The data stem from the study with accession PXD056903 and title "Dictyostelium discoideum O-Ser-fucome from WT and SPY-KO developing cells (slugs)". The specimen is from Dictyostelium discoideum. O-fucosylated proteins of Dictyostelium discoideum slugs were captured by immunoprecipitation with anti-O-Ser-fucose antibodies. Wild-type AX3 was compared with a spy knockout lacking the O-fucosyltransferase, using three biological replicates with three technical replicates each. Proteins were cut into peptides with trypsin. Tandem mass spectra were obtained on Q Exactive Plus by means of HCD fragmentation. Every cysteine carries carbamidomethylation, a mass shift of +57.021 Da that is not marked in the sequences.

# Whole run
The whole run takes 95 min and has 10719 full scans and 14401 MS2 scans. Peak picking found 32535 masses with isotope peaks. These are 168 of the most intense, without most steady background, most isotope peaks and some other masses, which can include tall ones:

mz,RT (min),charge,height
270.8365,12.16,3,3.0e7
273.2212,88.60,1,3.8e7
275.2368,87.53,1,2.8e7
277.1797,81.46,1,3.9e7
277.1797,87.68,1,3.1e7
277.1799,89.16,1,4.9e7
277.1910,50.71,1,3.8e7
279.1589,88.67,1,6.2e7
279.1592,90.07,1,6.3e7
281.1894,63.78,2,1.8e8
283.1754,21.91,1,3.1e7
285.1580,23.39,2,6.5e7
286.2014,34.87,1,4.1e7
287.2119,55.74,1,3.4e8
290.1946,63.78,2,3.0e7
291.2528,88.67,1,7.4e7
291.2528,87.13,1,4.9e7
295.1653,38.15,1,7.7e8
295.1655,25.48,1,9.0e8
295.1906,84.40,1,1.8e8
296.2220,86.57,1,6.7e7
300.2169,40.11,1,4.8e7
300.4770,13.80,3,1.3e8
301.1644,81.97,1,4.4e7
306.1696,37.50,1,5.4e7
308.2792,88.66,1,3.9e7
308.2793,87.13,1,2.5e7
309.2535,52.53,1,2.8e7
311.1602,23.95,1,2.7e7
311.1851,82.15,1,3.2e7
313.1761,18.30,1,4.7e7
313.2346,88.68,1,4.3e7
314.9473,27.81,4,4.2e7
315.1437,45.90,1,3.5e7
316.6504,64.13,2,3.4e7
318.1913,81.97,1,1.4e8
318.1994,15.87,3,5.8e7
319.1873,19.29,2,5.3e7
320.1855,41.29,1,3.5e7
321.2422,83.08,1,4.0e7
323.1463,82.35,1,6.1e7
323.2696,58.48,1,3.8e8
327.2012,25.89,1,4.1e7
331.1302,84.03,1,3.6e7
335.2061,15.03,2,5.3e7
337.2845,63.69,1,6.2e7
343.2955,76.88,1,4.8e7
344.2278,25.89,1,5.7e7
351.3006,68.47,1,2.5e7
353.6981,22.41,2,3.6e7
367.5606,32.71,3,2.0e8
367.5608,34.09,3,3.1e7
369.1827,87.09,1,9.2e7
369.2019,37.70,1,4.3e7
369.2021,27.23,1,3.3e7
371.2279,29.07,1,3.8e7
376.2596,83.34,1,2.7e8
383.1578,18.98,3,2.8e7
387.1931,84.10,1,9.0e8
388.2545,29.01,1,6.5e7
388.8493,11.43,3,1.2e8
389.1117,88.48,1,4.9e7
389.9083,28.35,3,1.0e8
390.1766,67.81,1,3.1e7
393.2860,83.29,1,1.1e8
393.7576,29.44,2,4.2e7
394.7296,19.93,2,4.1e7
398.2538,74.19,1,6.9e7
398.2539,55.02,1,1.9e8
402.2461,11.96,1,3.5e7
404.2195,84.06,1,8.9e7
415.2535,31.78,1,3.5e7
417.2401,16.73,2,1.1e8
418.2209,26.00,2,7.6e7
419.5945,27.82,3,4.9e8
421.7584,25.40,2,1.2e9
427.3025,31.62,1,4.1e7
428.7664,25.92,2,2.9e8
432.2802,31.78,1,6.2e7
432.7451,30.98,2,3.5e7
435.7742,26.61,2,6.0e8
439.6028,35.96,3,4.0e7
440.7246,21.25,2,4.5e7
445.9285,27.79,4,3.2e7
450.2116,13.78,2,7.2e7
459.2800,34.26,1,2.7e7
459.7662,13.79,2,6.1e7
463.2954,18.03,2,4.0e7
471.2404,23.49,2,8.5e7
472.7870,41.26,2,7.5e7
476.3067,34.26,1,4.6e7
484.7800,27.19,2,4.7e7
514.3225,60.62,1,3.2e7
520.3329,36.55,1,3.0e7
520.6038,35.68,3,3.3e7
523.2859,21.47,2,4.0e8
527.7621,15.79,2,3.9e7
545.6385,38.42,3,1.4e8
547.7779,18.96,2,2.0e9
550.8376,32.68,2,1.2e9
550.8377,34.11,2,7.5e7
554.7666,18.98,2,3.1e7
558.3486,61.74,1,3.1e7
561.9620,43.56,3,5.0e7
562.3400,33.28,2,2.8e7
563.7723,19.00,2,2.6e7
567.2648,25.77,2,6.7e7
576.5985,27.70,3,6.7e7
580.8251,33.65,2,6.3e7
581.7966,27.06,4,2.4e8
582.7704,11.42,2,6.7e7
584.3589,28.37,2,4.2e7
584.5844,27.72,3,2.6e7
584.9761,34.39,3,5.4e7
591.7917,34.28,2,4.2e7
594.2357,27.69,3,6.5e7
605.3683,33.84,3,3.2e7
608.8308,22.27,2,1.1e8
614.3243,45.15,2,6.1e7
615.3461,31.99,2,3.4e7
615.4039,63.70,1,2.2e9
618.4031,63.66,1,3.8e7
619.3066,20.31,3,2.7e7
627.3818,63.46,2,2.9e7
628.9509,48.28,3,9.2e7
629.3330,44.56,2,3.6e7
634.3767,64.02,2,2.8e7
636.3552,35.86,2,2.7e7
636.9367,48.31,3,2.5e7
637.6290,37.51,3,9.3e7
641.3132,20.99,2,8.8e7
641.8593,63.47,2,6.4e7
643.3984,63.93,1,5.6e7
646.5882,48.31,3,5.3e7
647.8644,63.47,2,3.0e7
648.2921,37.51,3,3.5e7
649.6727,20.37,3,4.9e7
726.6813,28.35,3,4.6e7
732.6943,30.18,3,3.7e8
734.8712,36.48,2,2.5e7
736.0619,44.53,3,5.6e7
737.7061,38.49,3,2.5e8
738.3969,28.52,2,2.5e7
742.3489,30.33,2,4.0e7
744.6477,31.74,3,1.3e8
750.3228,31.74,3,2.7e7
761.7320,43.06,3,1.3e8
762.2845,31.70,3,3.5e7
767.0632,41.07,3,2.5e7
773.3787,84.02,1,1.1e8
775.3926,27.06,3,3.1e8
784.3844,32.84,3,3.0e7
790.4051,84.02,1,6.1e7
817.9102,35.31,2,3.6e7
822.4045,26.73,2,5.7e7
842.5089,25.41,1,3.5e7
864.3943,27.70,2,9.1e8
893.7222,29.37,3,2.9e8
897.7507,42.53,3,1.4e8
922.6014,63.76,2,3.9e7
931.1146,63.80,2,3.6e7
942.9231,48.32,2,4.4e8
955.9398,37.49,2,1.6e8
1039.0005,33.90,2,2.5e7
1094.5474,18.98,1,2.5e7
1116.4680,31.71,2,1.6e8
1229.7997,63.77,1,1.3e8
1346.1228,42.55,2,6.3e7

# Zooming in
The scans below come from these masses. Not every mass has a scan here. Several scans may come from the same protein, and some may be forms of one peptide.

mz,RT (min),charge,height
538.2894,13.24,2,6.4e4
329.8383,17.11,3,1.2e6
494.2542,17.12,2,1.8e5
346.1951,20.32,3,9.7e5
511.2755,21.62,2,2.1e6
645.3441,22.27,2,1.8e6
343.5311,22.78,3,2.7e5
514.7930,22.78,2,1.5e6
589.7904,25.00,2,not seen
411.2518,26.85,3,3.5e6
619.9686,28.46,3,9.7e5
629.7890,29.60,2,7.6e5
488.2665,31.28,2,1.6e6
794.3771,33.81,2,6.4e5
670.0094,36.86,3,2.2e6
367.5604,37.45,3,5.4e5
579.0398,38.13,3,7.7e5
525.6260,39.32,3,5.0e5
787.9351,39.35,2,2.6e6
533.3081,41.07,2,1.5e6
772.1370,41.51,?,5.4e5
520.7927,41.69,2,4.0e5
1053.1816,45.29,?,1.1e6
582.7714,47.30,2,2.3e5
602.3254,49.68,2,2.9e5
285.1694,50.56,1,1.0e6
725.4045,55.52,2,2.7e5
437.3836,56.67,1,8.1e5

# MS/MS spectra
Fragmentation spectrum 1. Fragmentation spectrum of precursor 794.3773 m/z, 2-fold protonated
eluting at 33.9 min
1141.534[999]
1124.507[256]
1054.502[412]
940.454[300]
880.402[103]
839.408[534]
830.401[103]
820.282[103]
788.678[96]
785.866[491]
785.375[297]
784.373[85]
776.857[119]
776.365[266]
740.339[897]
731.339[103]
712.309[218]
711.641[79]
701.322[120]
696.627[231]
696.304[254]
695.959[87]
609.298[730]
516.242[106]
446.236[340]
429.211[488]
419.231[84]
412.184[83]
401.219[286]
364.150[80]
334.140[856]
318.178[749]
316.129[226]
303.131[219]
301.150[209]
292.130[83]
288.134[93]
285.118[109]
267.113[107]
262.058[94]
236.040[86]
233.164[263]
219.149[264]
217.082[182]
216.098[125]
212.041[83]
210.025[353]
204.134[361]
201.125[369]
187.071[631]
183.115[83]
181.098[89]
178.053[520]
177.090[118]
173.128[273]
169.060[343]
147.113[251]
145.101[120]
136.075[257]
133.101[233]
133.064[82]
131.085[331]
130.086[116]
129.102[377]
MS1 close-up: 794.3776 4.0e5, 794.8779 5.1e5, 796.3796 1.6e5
Ions assigned: 147.113 y1; 204.134 y2; 318.178 y3; 446.236 y4; 609.298 y5; 740.339 y6; 839.408 y7; 940.454 y8; 1054.502 y9; 1141.534 y10; 187.071 b2; 334.140 b3; 129.102 y1-H2O; 130.086 y1-NH3; 301.150 y3-NH3; 169.060 b2-H2O; 316.129 b3-H2O; 429.211 b4-H2O; 516.242 b5-H2O; 731.339 b7-H2O; 830.401 b8-H2O; 1124.507 b10-H2O; 785.375 prec-H2O 2+; 785.866 prec-NH3 2+; 173.128 IS-CO internal; 201.125 IS internal; 216.098 NT internal; 285.118 SNT-H2O internal; 292.130 YQ internal; 303.131 SNT internal; 136.075 immonium Y
Top hit: EGFISNTVMYQNGK (prob. 0.99)

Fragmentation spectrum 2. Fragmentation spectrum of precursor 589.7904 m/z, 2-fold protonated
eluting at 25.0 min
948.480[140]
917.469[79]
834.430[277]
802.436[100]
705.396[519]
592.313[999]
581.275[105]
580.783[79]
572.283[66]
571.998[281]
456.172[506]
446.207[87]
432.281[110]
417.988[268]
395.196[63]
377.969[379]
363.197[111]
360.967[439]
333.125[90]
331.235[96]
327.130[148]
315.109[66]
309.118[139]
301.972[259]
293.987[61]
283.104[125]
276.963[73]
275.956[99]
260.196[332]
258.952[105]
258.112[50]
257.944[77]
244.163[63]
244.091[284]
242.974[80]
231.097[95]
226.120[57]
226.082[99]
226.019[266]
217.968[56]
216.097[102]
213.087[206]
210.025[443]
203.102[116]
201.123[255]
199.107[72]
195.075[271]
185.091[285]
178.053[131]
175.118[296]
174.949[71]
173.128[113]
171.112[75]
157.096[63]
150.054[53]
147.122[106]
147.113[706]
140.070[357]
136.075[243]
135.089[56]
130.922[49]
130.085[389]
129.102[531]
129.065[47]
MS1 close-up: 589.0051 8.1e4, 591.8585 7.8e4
Ions assigned: 147.113 y1; 260.196 y2; 331.235 y3; 432.281 y4; 592.313 y5; 705.396 y6; 834.430 y7; 948.480 y8; 231.097 b2; 129.102 y1-H2O; 130.085 y1-NH3; 213.087 b2-H2O; 327.130 b3-H2O; 456.172 b4-H2O; 203.102 a2; 580.783 prec-H2O 2+; 581.275 prec-NH3 2+; 315.109 CTA-H2O internal; 333.125 CTA internal; 446.207 LCTA internal
Top hit: ETNELCTAIK (prob. 0.99)

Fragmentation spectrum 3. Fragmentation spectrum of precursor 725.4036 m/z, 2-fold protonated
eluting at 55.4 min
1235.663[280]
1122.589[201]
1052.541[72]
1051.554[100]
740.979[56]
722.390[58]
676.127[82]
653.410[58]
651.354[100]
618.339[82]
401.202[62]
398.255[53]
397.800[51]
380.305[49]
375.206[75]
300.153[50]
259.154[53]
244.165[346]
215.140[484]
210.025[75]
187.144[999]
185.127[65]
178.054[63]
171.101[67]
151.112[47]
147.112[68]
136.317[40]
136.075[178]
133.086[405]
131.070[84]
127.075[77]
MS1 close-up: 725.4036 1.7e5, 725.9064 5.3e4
Ions assigned: 147.112 y1; 244.165 y2; 375.206 y3; 651.354 y5; 722.390 y6; 1051.554 y9; 1122.589 y10; 1235.663 y11; 618.339 y11 2+; 215.140 b2; 187.144 a2; 185.127 IA internal; 300.153 IAD internal; 401.202 IADT internal; 136.075 immonium Y
Top hit: TIIADTLAYLMPK (prob. 0.99)

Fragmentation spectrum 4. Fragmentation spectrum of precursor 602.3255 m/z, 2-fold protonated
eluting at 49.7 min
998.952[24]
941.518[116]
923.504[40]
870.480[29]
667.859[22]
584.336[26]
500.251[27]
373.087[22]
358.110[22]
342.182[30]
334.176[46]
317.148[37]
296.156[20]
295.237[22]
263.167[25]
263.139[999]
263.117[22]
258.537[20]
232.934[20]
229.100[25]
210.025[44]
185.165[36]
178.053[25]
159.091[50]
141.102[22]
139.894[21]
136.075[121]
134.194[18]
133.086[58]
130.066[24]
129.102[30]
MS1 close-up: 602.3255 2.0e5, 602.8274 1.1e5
Ions assigned: none
Top hit: unassigned

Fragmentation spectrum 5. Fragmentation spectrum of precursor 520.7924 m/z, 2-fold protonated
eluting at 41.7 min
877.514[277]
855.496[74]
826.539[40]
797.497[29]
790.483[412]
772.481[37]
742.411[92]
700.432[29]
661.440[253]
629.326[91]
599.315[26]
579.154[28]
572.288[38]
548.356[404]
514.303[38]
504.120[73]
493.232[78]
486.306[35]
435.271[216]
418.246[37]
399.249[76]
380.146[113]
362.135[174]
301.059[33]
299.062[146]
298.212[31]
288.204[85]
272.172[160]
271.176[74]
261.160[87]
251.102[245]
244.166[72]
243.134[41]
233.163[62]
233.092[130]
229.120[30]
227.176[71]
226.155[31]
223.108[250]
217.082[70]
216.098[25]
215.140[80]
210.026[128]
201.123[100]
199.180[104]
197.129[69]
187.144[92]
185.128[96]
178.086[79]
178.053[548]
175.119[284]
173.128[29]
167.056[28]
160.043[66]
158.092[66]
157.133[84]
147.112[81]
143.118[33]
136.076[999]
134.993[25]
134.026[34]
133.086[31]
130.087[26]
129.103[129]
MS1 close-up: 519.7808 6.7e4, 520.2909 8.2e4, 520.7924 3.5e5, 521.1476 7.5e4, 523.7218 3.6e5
Ions assigned: 175.119 y1; 288.204 y2; 435.271 y3; 548.356 y4; 661.440 y5; 790.483 y6; 877.514 y7; 251.102 b2; 380.146 b3; 493.232 b4; 158.092 y1-NH3; 271.176 y2-NH3; 418.246 y3-NH3; 233.092 b2-H2O; 362.135 b3-H2O; 223.108 a2; 199.180 IL-CO internal; 215.140 EI-CO internal; 217.082 SE internal; 227.176 IL internal; 233.163 LF-CO internal; 243.134 EI internal; 261.160 LF internal; 136.076 immonium Y
Top hit: YSEILFLR (prob. 0.99)

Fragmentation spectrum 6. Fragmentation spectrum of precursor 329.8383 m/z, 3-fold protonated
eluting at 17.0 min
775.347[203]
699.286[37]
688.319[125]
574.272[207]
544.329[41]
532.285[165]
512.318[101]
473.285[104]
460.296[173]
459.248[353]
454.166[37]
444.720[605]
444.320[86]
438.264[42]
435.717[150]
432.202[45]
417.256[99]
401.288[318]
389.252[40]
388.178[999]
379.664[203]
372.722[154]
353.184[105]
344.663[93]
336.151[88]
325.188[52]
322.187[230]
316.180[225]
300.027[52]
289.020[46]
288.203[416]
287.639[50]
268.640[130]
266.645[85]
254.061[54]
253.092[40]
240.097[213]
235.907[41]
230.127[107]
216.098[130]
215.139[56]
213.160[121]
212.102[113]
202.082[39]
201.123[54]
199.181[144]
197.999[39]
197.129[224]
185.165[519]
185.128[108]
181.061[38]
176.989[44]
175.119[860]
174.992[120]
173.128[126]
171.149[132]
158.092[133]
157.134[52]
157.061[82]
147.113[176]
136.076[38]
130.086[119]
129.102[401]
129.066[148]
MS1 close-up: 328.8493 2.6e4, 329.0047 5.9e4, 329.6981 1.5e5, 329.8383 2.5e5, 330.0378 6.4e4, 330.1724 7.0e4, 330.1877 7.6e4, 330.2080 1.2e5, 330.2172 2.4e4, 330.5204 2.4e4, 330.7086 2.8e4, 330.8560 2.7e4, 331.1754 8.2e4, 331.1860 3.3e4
Ions assigned: 175.119 y1; 322.187 y2; 459.248 y3; 230.127 y3 2+; 574.272 y4; 287.639 y4 2+; 688.319 y5; 344.663 y5 2+; 775.347 y6; 388.178 y6 2+; 444.720 y7 2+; 213.160 b2; 158.092 y1-NH3; 336.151 y5-NH3 2+; 379.664 y6-NH3 2+; 435.717 y7-H2O 2+; 185.165 a2; 173.128 LS-CO internal; 201.123 LS internal; 202.082 SN internal; 253.092 DH internal; 454.166 SNDH internal
Top hit: VLSNDHFR (prob. 0.99)

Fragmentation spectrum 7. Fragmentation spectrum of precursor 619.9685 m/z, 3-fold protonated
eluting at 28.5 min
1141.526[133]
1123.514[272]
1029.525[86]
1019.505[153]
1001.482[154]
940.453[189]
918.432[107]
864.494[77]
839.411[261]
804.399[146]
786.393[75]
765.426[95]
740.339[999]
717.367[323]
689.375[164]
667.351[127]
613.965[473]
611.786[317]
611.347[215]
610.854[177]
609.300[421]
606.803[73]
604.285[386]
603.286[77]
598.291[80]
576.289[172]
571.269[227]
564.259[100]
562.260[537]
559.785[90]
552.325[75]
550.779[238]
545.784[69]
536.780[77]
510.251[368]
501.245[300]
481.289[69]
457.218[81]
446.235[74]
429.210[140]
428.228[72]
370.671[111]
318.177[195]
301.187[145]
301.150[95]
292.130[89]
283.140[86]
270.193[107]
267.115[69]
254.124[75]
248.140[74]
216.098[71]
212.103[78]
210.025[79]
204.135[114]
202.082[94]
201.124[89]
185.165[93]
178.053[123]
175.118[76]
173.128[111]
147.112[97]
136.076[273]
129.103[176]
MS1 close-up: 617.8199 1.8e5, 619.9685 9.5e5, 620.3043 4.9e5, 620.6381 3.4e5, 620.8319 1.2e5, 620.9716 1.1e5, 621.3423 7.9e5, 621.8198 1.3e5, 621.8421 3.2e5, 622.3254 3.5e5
Against scan 1, the neutral mass is about 270.14 Da heavier. The peaks in common include scan 1's y2, y3, y4, y5, y6, y7, y8 and y10. Shifted by that mass: that scan's b2 to 457.218 (b4 here), b3 to 604.285 (b5 here).
Ions assigned: 147.112 y1; 204.135 y2; 318.177 y3; 446.235 y4; 609.300 y5; 740.339 y6; 370.671 y6 2+; 839.411 y7; 940.453 y8; 1141.526 y10; 571.269 y10 2+; 457.218 b4; 604.285 b5; 717.367 b6; 804.399 b7; 918.432 b8; 1019.505 b9; 510.251 b9 2+; 559.785 b10 2+; 129.103 y1-H2O; 301.150 y3-NH3; 428.228 y4-H2O; 429.210 y4-NH3; 1123.514 y10-H2O; 562.260 y10-H2O 2+; 254.124 b2-NH3; 786.393 b7-H2O; 1001.482 b9-H2O; 501.245 b9-H2O 2+; 550.779 b10-H2O 2+; 576.289 a5; 689.375 a6; 613.965 prec-H2O 3+; 173.128 IS-CO internal; 201.124 IS internal; 202.082 SN internal; 216.098 NT internal; 292.130 YQ internal; 136.076 immonium Y
Top hit: NREGFISNTVMYQNGK (prob. 0.99)

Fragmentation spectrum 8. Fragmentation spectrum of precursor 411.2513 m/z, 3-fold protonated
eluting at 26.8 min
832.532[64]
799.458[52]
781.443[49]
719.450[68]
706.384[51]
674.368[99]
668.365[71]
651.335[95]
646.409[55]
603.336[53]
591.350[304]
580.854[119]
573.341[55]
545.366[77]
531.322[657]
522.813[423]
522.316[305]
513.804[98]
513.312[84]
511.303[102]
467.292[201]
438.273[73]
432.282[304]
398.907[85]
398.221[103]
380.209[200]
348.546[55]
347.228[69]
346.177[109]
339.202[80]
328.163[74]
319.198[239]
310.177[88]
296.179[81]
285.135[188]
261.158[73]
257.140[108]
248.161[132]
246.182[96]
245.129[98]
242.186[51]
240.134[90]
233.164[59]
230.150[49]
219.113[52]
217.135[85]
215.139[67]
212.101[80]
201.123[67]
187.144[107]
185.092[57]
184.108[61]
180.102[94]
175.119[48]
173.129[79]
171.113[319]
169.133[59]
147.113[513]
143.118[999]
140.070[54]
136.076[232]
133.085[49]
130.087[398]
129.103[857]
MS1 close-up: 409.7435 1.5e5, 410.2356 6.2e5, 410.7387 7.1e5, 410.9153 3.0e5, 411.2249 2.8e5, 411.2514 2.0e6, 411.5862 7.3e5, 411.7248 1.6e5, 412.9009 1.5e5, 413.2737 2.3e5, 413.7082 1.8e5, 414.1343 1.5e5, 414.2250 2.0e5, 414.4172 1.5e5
Ions assigned: 147.113 y1; 246.182 y2; 347.228 y3; 591.350 y5; 296.179 y5 2+; 719.450 y6; 832.532 y7; 467.292 y8 2+; 531.322 y9 2+; 580.854 y10 2+; 171.113 b2; 129.103 y1-H2O; 130.087 y1-NH3; 573.341 y5-H2O; 522.316 y9-H2O 2+; 522.813 y9-NH3 2+; 143.118 a2; 173.129 TV-CO internal; 187.144 TL-CO internal; 201.123 TV internal; 215.139 TL internal; 217.135 PF-CO internal; 242.186 LK internal; 245.129 PF internal; 346.177 PFT internal
Top hit: AVQTLKPFTVK (prob. 0.99)

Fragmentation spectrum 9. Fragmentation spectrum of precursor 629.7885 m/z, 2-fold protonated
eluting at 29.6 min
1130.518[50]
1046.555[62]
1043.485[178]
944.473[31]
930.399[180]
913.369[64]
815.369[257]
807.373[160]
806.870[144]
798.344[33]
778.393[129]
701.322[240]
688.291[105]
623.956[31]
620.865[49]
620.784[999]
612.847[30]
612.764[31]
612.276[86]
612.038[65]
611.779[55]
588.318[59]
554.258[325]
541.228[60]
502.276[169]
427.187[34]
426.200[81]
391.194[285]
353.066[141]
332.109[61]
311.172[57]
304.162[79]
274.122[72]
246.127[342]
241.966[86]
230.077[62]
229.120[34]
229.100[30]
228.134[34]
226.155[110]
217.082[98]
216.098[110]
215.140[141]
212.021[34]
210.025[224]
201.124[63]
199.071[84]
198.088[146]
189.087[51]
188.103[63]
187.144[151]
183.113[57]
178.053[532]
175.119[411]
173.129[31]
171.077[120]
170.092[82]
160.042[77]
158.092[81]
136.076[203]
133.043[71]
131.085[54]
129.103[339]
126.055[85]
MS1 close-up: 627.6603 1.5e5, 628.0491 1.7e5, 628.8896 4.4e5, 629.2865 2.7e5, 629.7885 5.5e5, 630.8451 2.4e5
Ions assigned: 175.119 y1; 304.162 y2; 391.194 y3; 554.258 y4; 701.322 y5; 815.369 y6; 930.399 y7; 1043.485 y8; 1130.518 y9; 216.098 b2; 158.092 y1-NH3; 798.344 y6-NH3; 913.369 y7-NH3; 198.088 b2-H2O; 199.071 b2-NH3; 311.172 b3-H2O; 426.200 b4-H2O; 427.187 b4-NH3; 541.228 b5-NH3; 688.291 b6-NH3; 188.103 a2; 620.784 prec-H2O 2+; 173.129 SL-CO internal; 183.113 SL-H2O internal; 189.087 SE-CO internal; 201.124 SL internal; 217.082 SE internal; 229.120 LD internal; 230.077 DN internal; 136.076 immonium Y
Top hit: QSLDNFYSER (prob. 0.99)

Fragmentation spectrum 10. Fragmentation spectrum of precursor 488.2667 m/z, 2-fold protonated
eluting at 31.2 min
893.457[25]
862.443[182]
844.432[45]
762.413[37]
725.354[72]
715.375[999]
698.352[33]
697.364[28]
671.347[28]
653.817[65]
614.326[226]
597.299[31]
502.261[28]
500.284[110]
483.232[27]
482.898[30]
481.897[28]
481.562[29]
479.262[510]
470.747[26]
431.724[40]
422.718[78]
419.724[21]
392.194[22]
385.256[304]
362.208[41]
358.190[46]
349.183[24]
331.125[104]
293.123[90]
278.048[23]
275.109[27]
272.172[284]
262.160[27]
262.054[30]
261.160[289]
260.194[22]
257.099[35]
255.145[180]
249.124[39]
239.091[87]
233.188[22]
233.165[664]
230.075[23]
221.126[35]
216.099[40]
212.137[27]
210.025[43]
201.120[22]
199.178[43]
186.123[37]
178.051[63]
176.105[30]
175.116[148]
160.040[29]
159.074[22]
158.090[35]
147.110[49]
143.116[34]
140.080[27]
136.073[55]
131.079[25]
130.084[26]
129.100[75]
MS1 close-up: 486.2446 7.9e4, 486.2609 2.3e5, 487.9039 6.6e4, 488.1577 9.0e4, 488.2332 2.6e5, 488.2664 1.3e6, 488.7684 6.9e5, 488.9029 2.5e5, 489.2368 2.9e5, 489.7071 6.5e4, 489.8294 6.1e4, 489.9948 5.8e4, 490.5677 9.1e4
Ions assigned: 175.116 y1; 272.172 y2; 385.256 y3; 500.284 y4; 614.326 y5; 715.375 y6; 358.190 y6 2+; 862.443 y7; 431.724 y7 2+; 261.160 b2; 362.208 b3; 158.090 y1-NH3; 255.145 y2-NH3; 597.299 y5-NH3; 697.364 y6-H2O; 698.352 y6-NH3; 349.183 y6-H2O 2+; 844.432 y7-H2O; 422.718 y7-H2O 2+; 233.165 a2; 479.262 prec-H2O 2+; 216.099 TN internal; 249.124 FT internal; 331.125 TND internal
Top hit: LFTNDLPR (prob. 0.99)

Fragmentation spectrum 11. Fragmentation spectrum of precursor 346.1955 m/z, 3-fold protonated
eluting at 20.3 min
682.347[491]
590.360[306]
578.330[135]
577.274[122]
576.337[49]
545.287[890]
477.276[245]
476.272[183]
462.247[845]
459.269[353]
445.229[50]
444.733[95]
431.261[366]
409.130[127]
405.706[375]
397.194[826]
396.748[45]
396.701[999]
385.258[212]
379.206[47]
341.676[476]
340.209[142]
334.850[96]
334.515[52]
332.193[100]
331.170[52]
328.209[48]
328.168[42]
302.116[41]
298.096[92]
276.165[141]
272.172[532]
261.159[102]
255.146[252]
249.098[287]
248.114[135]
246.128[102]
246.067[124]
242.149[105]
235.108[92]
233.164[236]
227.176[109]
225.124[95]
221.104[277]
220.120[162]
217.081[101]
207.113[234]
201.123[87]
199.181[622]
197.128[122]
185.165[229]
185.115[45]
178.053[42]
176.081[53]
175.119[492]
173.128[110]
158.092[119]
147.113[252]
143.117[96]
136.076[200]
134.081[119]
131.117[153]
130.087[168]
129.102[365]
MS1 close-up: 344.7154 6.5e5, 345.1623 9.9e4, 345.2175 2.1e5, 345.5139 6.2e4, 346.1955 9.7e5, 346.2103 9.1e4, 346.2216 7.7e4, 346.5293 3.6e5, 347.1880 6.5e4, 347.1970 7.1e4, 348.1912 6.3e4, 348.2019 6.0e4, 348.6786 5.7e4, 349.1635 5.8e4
Ions assigned: 175.119 y1; 272.172 y2; 385.258 y3; 545.287 y4; 682.347 y5; 341.676 y5 2+; 405.706 y6 2+; 462.247 y7 2+; 227.176 b2; 158.092 y1-NH3; 255.146 y2-NH3; 397.194 y6-NH3 2+; 199.181 a2; 242.149 LQ internal; 298.096 HC internal; 379.206 LQH internal
Top hit: LLQHCLPR (prob. 0.99)

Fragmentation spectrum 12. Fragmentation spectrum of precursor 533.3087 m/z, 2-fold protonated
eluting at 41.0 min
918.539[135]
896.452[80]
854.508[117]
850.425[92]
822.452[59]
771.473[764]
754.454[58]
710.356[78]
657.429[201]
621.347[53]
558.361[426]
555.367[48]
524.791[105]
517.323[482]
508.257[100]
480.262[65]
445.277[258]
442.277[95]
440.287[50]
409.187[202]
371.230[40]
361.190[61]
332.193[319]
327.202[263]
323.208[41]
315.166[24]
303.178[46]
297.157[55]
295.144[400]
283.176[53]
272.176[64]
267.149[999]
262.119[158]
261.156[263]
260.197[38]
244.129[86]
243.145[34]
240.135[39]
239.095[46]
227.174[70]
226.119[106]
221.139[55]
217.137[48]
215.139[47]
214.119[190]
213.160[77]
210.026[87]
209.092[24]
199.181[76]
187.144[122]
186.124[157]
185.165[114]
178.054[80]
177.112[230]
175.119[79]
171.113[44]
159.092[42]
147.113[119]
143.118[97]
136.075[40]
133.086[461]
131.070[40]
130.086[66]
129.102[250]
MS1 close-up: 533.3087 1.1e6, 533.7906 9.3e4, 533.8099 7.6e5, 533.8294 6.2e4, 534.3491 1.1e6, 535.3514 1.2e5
Ions assigned: 147.113 y1; 261.156 y2; 332.193 y3; 445.277 y4; 558.361 y5; 657.429 y6; 771.473 y7; 918.539 y8; 295.144 b2; 409.187 b3; 508.257 b4; 129.102 y1-H2O; 130.086 y1-NH3; 243.145 y2-H2O; 244.129 y2-NH3; 315.166 y3-NH3; 267.149 a2; 480.262 a4; 524.791 prec-NH3 2+; 185.165 VL-CO internal; 186.124 NV-CO internal; 199.181 LL-CO internal; 213.160 VL internal; 214.119 NV internal; 227.174 LL internal; 262.119 FN internal; 327.202 NVL internal; 361.190 FNV internal; 440.287 NVLL internal
Top hit: FFNVLLANK (prob. 0.99)

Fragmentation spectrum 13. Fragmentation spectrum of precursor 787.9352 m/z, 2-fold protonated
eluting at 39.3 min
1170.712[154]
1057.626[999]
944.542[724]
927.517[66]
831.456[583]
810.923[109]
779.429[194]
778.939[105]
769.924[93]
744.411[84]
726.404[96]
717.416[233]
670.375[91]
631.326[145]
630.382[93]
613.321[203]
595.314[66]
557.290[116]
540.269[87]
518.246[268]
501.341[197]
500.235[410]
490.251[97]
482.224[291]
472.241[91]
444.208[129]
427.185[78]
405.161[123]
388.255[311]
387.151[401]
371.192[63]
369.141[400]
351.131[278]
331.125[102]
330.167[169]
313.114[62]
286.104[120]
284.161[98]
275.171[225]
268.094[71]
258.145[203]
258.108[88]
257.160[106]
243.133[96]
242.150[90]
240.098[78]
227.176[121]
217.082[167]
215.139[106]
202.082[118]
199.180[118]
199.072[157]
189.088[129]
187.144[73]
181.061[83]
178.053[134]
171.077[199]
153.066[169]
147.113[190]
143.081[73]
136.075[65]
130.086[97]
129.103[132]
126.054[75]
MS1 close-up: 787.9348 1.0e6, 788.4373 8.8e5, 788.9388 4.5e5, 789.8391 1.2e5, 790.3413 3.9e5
Ions assigned: 147.113 y1; 275.171 y2; 388.255 y3; 501.341 y4; 630.382 y5; 717.416 y6; 831.456 y7; 944.542 y8; 1057.626 y9; 1170.712 y10; 217.082 b2; 405.161 b4; 518.246 b5; 631.326 b6; 744.411 b7; 129.103 y1-H2O; 130.086 y1-NH3; 257.160 y2-H2O; 258.145 y2-NH3; 927.517 y8-NH3; 199.072 b2-H2O; 286.104 b3-H2O; 387.151 b4-H2O; 500.235 b5-H2O; 613.321 b6-H2O; 726.404 b7-H2O; 189.088 a2; 490.251 a5; 778.939 prec-H2O 2+; 779.429 prec-NH3 2+; 187.144 TI-CO internal; 199.180 II-CO internal; 202.082 NS internal; 215.139 TI internal; 227.176 II internal; 242.150 LQ internal; 243.133 EL internal; 313.114 NSE-H2O internal; 330.167 SEL internal; 331.125 NSE internal; 444.208 LNSE internal
Top hit: ESSTIILNSELLQK (prob. 0.99)

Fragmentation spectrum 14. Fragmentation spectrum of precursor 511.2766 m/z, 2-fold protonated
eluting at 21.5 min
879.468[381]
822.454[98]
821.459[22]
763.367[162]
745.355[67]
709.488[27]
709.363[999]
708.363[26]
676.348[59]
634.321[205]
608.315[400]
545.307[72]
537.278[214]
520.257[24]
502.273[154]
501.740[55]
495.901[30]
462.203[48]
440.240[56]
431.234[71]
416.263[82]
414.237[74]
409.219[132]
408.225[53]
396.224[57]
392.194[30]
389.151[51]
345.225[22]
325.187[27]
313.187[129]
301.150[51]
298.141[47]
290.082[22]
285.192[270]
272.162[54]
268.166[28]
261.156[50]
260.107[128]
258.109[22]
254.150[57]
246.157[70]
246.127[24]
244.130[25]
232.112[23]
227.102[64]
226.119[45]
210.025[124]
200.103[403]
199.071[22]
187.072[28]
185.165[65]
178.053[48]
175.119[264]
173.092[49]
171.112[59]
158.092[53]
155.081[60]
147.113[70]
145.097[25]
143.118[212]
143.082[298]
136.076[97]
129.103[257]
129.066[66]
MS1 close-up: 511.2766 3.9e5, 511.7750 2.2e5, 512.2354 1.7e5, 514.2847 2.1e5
Ions assigned: 175.119 y1; 246.157 y2; 409.219 y3; 537.278 y4; 608.315 y5; 709.363 y6; 822.454 y7; 879.468 y8; 440.240 y8 2+; 143.082 b2; 200.103 b3; 313.187 b4; 414.237 b5; 158.092 y1-NH3; 392.194 y3-NH3; 520.257 y4-NH3; 431.234 y8-H2O 2+; 396.224 b5-H2O; 285.192 a4; 502.273 prec-H2O 2+; 129.066 AG internal; 143.118 GL-CO internal; 145.097 TA-CO internal; 155.081 TA-H2O internal; 171.112 GL internal; 173.092 TA internal; 254.150 GLT-H2O internal; 272.162 GLT internal; 301.150 TAQ internal; 136.076 immonium Y
Top hit: AAGLTAQYAR (prob. 0.99)

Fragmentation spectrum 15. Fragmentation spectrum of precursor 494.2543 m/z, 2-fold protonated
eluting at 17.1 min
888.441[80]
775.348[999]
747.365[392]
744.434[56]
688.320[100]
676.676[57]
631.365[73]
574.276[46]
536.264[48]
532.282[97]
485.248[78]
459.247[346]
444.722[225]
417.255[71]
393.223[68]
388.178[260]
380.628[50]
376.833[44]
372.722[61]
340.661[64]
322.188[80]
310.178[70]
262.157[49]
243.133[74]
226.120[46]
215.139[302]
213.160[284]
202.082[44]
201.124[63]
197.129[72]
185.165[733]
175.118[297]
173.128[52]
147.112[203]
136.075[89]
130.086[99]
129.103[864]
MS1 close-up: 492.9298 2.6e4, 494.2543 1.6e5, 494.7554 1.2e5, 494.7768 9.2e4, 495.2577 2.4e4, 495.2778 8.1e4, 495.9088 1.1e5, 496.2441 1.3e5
The same neutral mass as scan 6, in a different charge state and at about the same time. The peaks in common include scan 6's y1, y2, y3, y4, y5, y6, y6 2+ and y7 2+.
Ions assigned: 175.118 y1; 322.188 y2; 459.247 y3; 574.276 y4; 688.320 y5; 775.348 y6; 388.178 y6 2+; 888.441 y7; 444.722 y7 2+; 213.160 b2; 185.165 a2; 485.248 prec-H2O 2+; 173.128 LS-CO internal; 201.124 LS internal; 202.082 SN internal
Top hit: VLSNDHFR (prob. 0.99)

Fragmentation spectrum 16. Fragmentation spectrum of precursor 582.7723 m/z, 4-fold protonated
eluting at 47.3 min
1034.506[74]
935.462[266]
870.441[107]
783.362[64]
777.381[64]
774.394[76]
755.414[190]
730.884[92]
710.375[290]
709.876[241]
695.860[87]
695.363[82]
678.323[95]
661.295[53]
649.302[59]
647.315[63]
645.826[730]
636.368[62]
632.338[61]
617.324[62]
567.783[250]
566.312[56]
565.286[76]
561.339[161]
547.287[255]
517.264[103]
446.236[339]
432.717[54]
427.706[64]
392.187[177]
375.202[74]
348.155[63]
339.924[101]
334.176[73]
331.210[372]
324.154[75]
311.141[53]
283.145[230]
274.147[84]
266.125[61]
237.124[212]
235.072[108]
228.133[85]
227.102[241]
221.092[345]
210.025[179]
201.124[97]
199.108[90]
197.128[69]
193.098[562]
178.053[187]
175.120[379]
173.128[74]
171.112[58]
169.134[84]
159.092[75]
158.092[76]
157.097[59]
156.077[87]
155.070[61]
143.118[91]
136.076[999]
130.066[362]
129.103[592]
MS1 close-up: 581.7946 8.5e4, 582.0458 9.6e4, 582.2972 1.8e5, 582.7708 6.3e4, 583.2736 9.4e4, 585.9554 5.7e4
Ions assigned: none
Top hit: unknown
Seems to contain ions of: KYSQGNVSAVGVTYDGHTALTR/4 at m/z 581.80, with 175.120 y1; 561.339 y5; 678.323 b6; 755.414 y7; 870.441 y8; 935.462 b9

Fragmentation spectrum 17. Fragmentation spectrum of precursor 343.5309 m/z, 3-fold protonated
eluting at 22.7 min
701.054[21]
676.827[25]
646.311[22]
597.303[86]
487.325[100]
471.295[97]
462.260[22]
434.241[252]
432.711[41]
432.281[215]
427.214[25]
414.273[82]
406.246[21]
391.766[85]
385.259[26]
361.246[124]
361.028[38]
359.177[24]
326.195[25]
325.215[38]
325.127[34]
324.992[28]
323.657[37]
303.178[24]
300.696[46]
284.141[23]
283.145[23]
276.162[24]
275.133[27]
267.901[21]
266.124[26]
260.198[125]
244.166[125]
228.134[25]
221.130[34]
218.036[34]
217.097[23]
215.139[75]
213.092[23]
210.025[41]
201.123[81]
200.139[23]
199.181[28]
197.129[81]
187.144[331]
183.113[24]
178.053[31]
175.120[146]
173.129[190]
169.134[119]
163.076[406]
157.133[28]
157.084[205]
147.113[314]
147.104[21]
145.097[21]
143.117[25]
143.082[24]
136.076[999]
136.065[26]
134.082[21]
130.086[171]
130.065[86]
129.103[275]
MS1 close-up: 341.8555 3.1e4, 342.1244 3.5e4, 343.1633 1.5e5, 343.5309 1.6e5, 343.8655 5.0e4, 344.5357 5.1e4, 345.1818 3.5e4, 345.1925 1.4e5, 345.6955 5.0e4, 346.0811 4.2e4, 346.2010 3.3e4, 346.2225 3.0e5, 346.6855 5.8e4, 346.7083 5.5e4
Ions assigned: 147.113 y1; 260.198 y2; 361.246 y3; 432.281 y4; 434.241 b4; 597.303 b5; 129.103 y1-H2O; 130.086 y1-NH3; 414.273 y4-H2O; 406.246 a4; 187.144 TL-CO internal; 197.129 TL-H2O internal; 215.139 TL internal; 136.076 immonium Y
Top hit: KFSAYATLK (prob. 0.98)

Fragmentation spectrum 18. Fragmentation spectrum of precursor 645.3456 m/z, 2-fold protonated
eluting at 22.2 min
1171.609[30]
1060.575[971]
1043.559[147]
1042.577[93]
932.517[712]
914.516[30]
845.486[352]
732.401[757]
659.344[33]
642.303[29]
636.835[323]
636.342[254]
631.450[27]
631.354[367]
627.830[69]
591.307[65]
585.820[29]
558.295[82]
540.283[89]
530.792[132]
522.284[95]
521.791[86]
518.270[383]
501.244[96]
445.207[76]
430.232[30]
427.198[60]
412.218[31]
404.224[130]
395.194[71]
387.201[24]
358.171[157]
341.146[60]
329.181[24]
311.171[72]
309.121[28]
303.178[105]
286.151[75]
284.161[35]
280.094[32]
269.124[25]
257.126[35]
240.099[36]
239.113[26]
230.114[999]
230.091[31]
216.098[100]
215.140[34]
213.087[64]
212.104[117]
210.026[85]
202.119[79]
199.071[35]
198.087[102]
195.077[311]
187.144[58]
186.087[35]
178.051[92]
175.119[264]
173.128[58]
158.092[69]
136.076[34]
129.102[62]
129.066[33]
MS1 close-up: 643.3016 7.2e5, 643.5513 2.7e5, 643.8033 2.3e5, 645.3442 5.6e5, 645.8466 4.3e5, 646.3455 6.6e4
Ions assigned: 175.119 y1; 303.178 y2; 404.224 y3; 518.270 y4; 631.354 y5; 732.401 y6; 845.486 y7; 932.517 y8; 1060.575 y9; 530.792 y9 2+; 230.114 b2; 358.171 b3; 445.207 b4; 558.295 b5; 659.344 b6; 158.092 y1-NH3; 286.151 y2-NH3; 387.201 y3-NH3; 501.244 y4-NH3; 1043.559 y9-NH3; 521.791 y9-H2O 2+; 522.284 y9-NH3 2+; 1171.609 y10-NH3; 585.820 y10-H2O 2+; 212.104 b2-H2O; 213.087 b2-NH3; 341.146 b3-NH3; 427.198 b4-H2O; 540.283 b5-H2O; 202.119 a2; 636.342 prec-H2O 2+; 636.835 prec-NH3 2+; 187.144 LT-CO internal; 198.087 QS-H2O internal; 215.140 LT internal; 216.098 QS internal; 257.126 QQ internal; 311.171 QSL-H2O internal; 329.181 QSL internal; 430.232 QSLT internal
Top hit: TQQSLTLNTQR (prob. 0.99)

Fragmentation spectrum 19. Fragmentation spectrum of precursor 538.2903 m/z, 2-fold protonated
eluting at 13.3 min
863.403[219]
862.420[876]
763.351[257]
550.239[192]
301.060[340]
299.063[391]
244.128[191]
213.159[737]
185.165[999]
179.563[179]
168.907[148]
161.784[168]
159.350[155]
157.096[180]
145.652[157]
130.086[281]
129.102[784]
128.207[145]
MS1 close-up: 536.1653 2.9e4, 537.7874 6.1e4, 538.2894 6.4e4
Ions assigned: 763.351 y6; 862.420 y7; 213.159 b2; 129.102 y1-H2O; 130.086 y1-NH3; 244.128 y2-H2O; 185.165 a2
Top hit: IVVEDKEDK with an M+1 precursor (prob. 0.70); else something else (prob. 0.30)

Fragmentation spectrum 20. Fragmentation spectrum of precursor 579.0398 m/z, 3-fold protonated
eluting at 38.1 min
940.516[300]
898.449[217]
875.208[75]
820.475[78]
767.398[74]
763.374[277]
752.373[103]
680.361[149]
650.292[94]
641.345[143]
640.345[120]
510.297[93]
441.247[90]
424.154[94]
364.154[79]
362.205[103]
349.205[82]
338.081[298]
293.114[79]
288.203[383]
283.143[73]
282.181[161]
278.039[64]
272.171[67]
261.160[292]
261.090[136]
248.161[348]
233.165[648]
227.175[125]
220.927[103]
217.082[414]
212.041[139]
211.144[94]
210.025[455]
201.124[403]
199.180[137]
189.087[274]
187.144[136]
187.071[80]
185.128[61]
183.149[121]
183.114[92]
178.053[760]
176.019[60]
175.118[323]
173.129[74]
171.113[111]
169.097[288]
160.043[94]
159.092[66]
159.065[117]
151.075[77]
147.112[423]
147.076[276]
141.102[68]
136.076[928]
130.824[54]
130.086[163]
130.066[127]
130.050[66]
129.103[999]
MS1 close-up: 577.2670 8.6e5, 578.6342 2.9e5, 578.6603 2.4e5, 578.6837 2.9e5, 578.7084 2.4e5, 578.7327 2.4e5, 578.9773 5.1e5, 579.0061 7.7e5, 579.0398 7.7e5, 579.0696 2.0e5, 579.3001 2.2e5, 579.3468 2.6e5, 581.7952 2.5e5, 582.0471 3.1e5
Ions assigned: none
Top hit: no reliable match

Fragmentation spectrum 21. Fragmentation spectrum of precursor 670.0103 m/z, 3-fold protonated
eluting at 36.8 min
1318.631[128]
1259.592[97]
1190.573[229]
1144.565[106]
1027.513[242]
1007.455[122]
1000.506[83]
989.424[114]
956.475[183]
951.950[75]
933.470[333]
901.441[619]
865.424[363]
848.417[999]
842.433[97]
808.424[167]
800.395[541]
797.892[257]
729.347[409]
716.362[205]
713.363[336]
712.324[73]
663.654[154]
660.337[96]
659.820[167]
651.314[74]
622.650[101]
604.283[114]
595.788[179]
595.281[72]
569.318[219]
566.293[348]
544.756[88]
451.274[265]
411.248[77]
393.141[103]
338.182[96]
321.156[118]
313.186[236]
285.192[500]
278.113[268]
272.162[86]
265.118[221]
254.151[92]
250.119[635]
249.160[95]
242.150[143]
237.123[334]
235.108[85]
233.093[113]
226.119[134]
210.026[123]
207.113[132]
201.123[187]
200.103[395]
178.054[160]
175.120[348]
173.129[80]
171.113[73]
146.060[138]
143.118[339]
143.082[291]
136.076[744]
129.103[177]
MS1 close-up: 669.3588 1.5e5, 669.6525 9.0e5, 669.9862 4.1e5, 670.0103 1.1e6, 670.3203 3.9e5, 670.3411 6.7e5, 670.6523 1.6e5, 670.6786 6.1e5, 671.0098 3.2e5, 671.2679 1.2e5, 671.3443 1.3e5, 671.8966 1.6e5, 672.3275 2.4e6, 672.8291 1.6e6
Ions assigned: 175.120 y1; 411.248 y3; 569.318 y5; 729.347 y6; 842.433 y7; 956.475 y8; 1027.513 y9; 1190.573 y10; 595.788 y10 2+; 1318.631 y11; 659.820 y11 2+; 716.362 y12 2+; 797.892 y13 2+; 848.417 y14 2+; 933.470 y16 2+; 622.650 y16 3+; 143.082 b2; 200.103 b3; 313.186 b4; 712.324 y6-NH3; 651.314 y11-NH3 2+; 285.192 a4; 143.118 GI-CO internal; 171.113 GI internal; 207.113 YA-CO internal; 235.108 YA internal; 237.123 TY-CO internal; 242.150 LQ internal; 254.151 GIT-H2O internal; 265.118 TY internal; 272.162 GIT internal; 136.076 immonium Y
Top hit: AAGITYLQYANICGTHVR (prob. 0.99)
Looks chimeric with: NYDLNKDGSVTSFDIYR/3 at m/z 669.65, with 278.113 b2; 338.182 y2; 393.141 b3; 566.293 y4; 713.363 y5; 800.395 y6; 901.441 y7; 1000.506 y8; 1144.565 y10; 1259.592 y11

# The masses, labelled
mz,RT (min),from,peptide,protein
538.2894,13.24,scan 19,IVVEDKEDK with an M+1 precursor (uncertain),"LIM-type zinc finger-containing protein (Q54FV6), if the peptide is right"
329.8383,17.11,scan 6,VLSNDHFR,rpl13
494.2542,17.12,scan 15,VLSNDHFR,rpl13
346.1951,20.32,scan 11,LLQHCLPR,DDB_G0287517
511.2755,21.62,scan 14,AAGLTAQYAR,rpl13
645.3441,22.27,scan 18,TQQSLTLNTQR,rpl13
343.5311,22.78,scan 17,KFSAYATLK,rpl13
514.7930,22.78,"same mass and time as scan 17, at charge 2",KFSAYATLK,rpl13
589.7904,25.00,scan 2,ETNELCTAIK,prp19
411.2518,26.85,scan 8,AVQTLKPFTVK,rpl13
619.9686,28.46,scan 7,NREGFISNTVMYQNGK,atp5f1e
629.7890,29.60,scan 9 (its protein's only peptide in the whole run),QSLDNFYSER,clc (rests on one peptide)
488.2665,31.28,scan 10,LFTNDLPR,DDB_G0287517
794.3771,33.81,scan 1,EGFISNTVMYQNGK,atp5f1e
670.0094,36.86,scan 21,AAGITYLQYANICGTHVR,atp5f1e
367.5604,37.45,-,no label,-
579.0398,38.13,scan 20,no label,-
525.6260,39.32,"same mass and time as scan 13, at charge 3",ESSTIILNSELLQK,atp5f1e
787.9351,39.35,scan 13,ESSTIILNSELLQK,atp5f1e
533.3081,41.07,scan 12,FFNVLLANK,DDB_G0287517
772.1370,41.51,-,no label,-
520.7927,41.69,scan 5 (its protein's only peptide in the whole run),YSEILFLR,glnA3 (rests on one peptide)
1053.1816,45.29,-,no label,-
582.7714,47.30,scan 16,no label,-
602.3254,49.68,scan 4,no label,-
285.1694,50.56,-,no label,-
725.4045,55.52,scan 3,TIIADTLAYLMPK,DDB_G0287517
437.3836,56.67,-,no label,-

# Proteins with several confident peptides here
- Scans 1, 7, 13 and 21: 4 peptides of ATP synthase F(1) complex subunit epsilon, mitochondrial (atp5f1e, Q75JK6). These scans cover residues 8-25 and 38-67 of its 74 residues.
- Scans 3, 10, 11 and 12: 4 peptides of Putative uncharacterized protein DDB_G0287517 (DDB_G0287517, Q54K93). These scans cover residues 29-37, 75-90 and 93-105 of its 116 residues.
- Scans 6, 8, 14, 15, 17 and 18: 5 peptides of Large ribosomal subunit protein eL13 (rpl13, Q54E20). These scans cover residues 7-14, 81-90, 104-114, 145-155 and 175-183 of its 209 residues.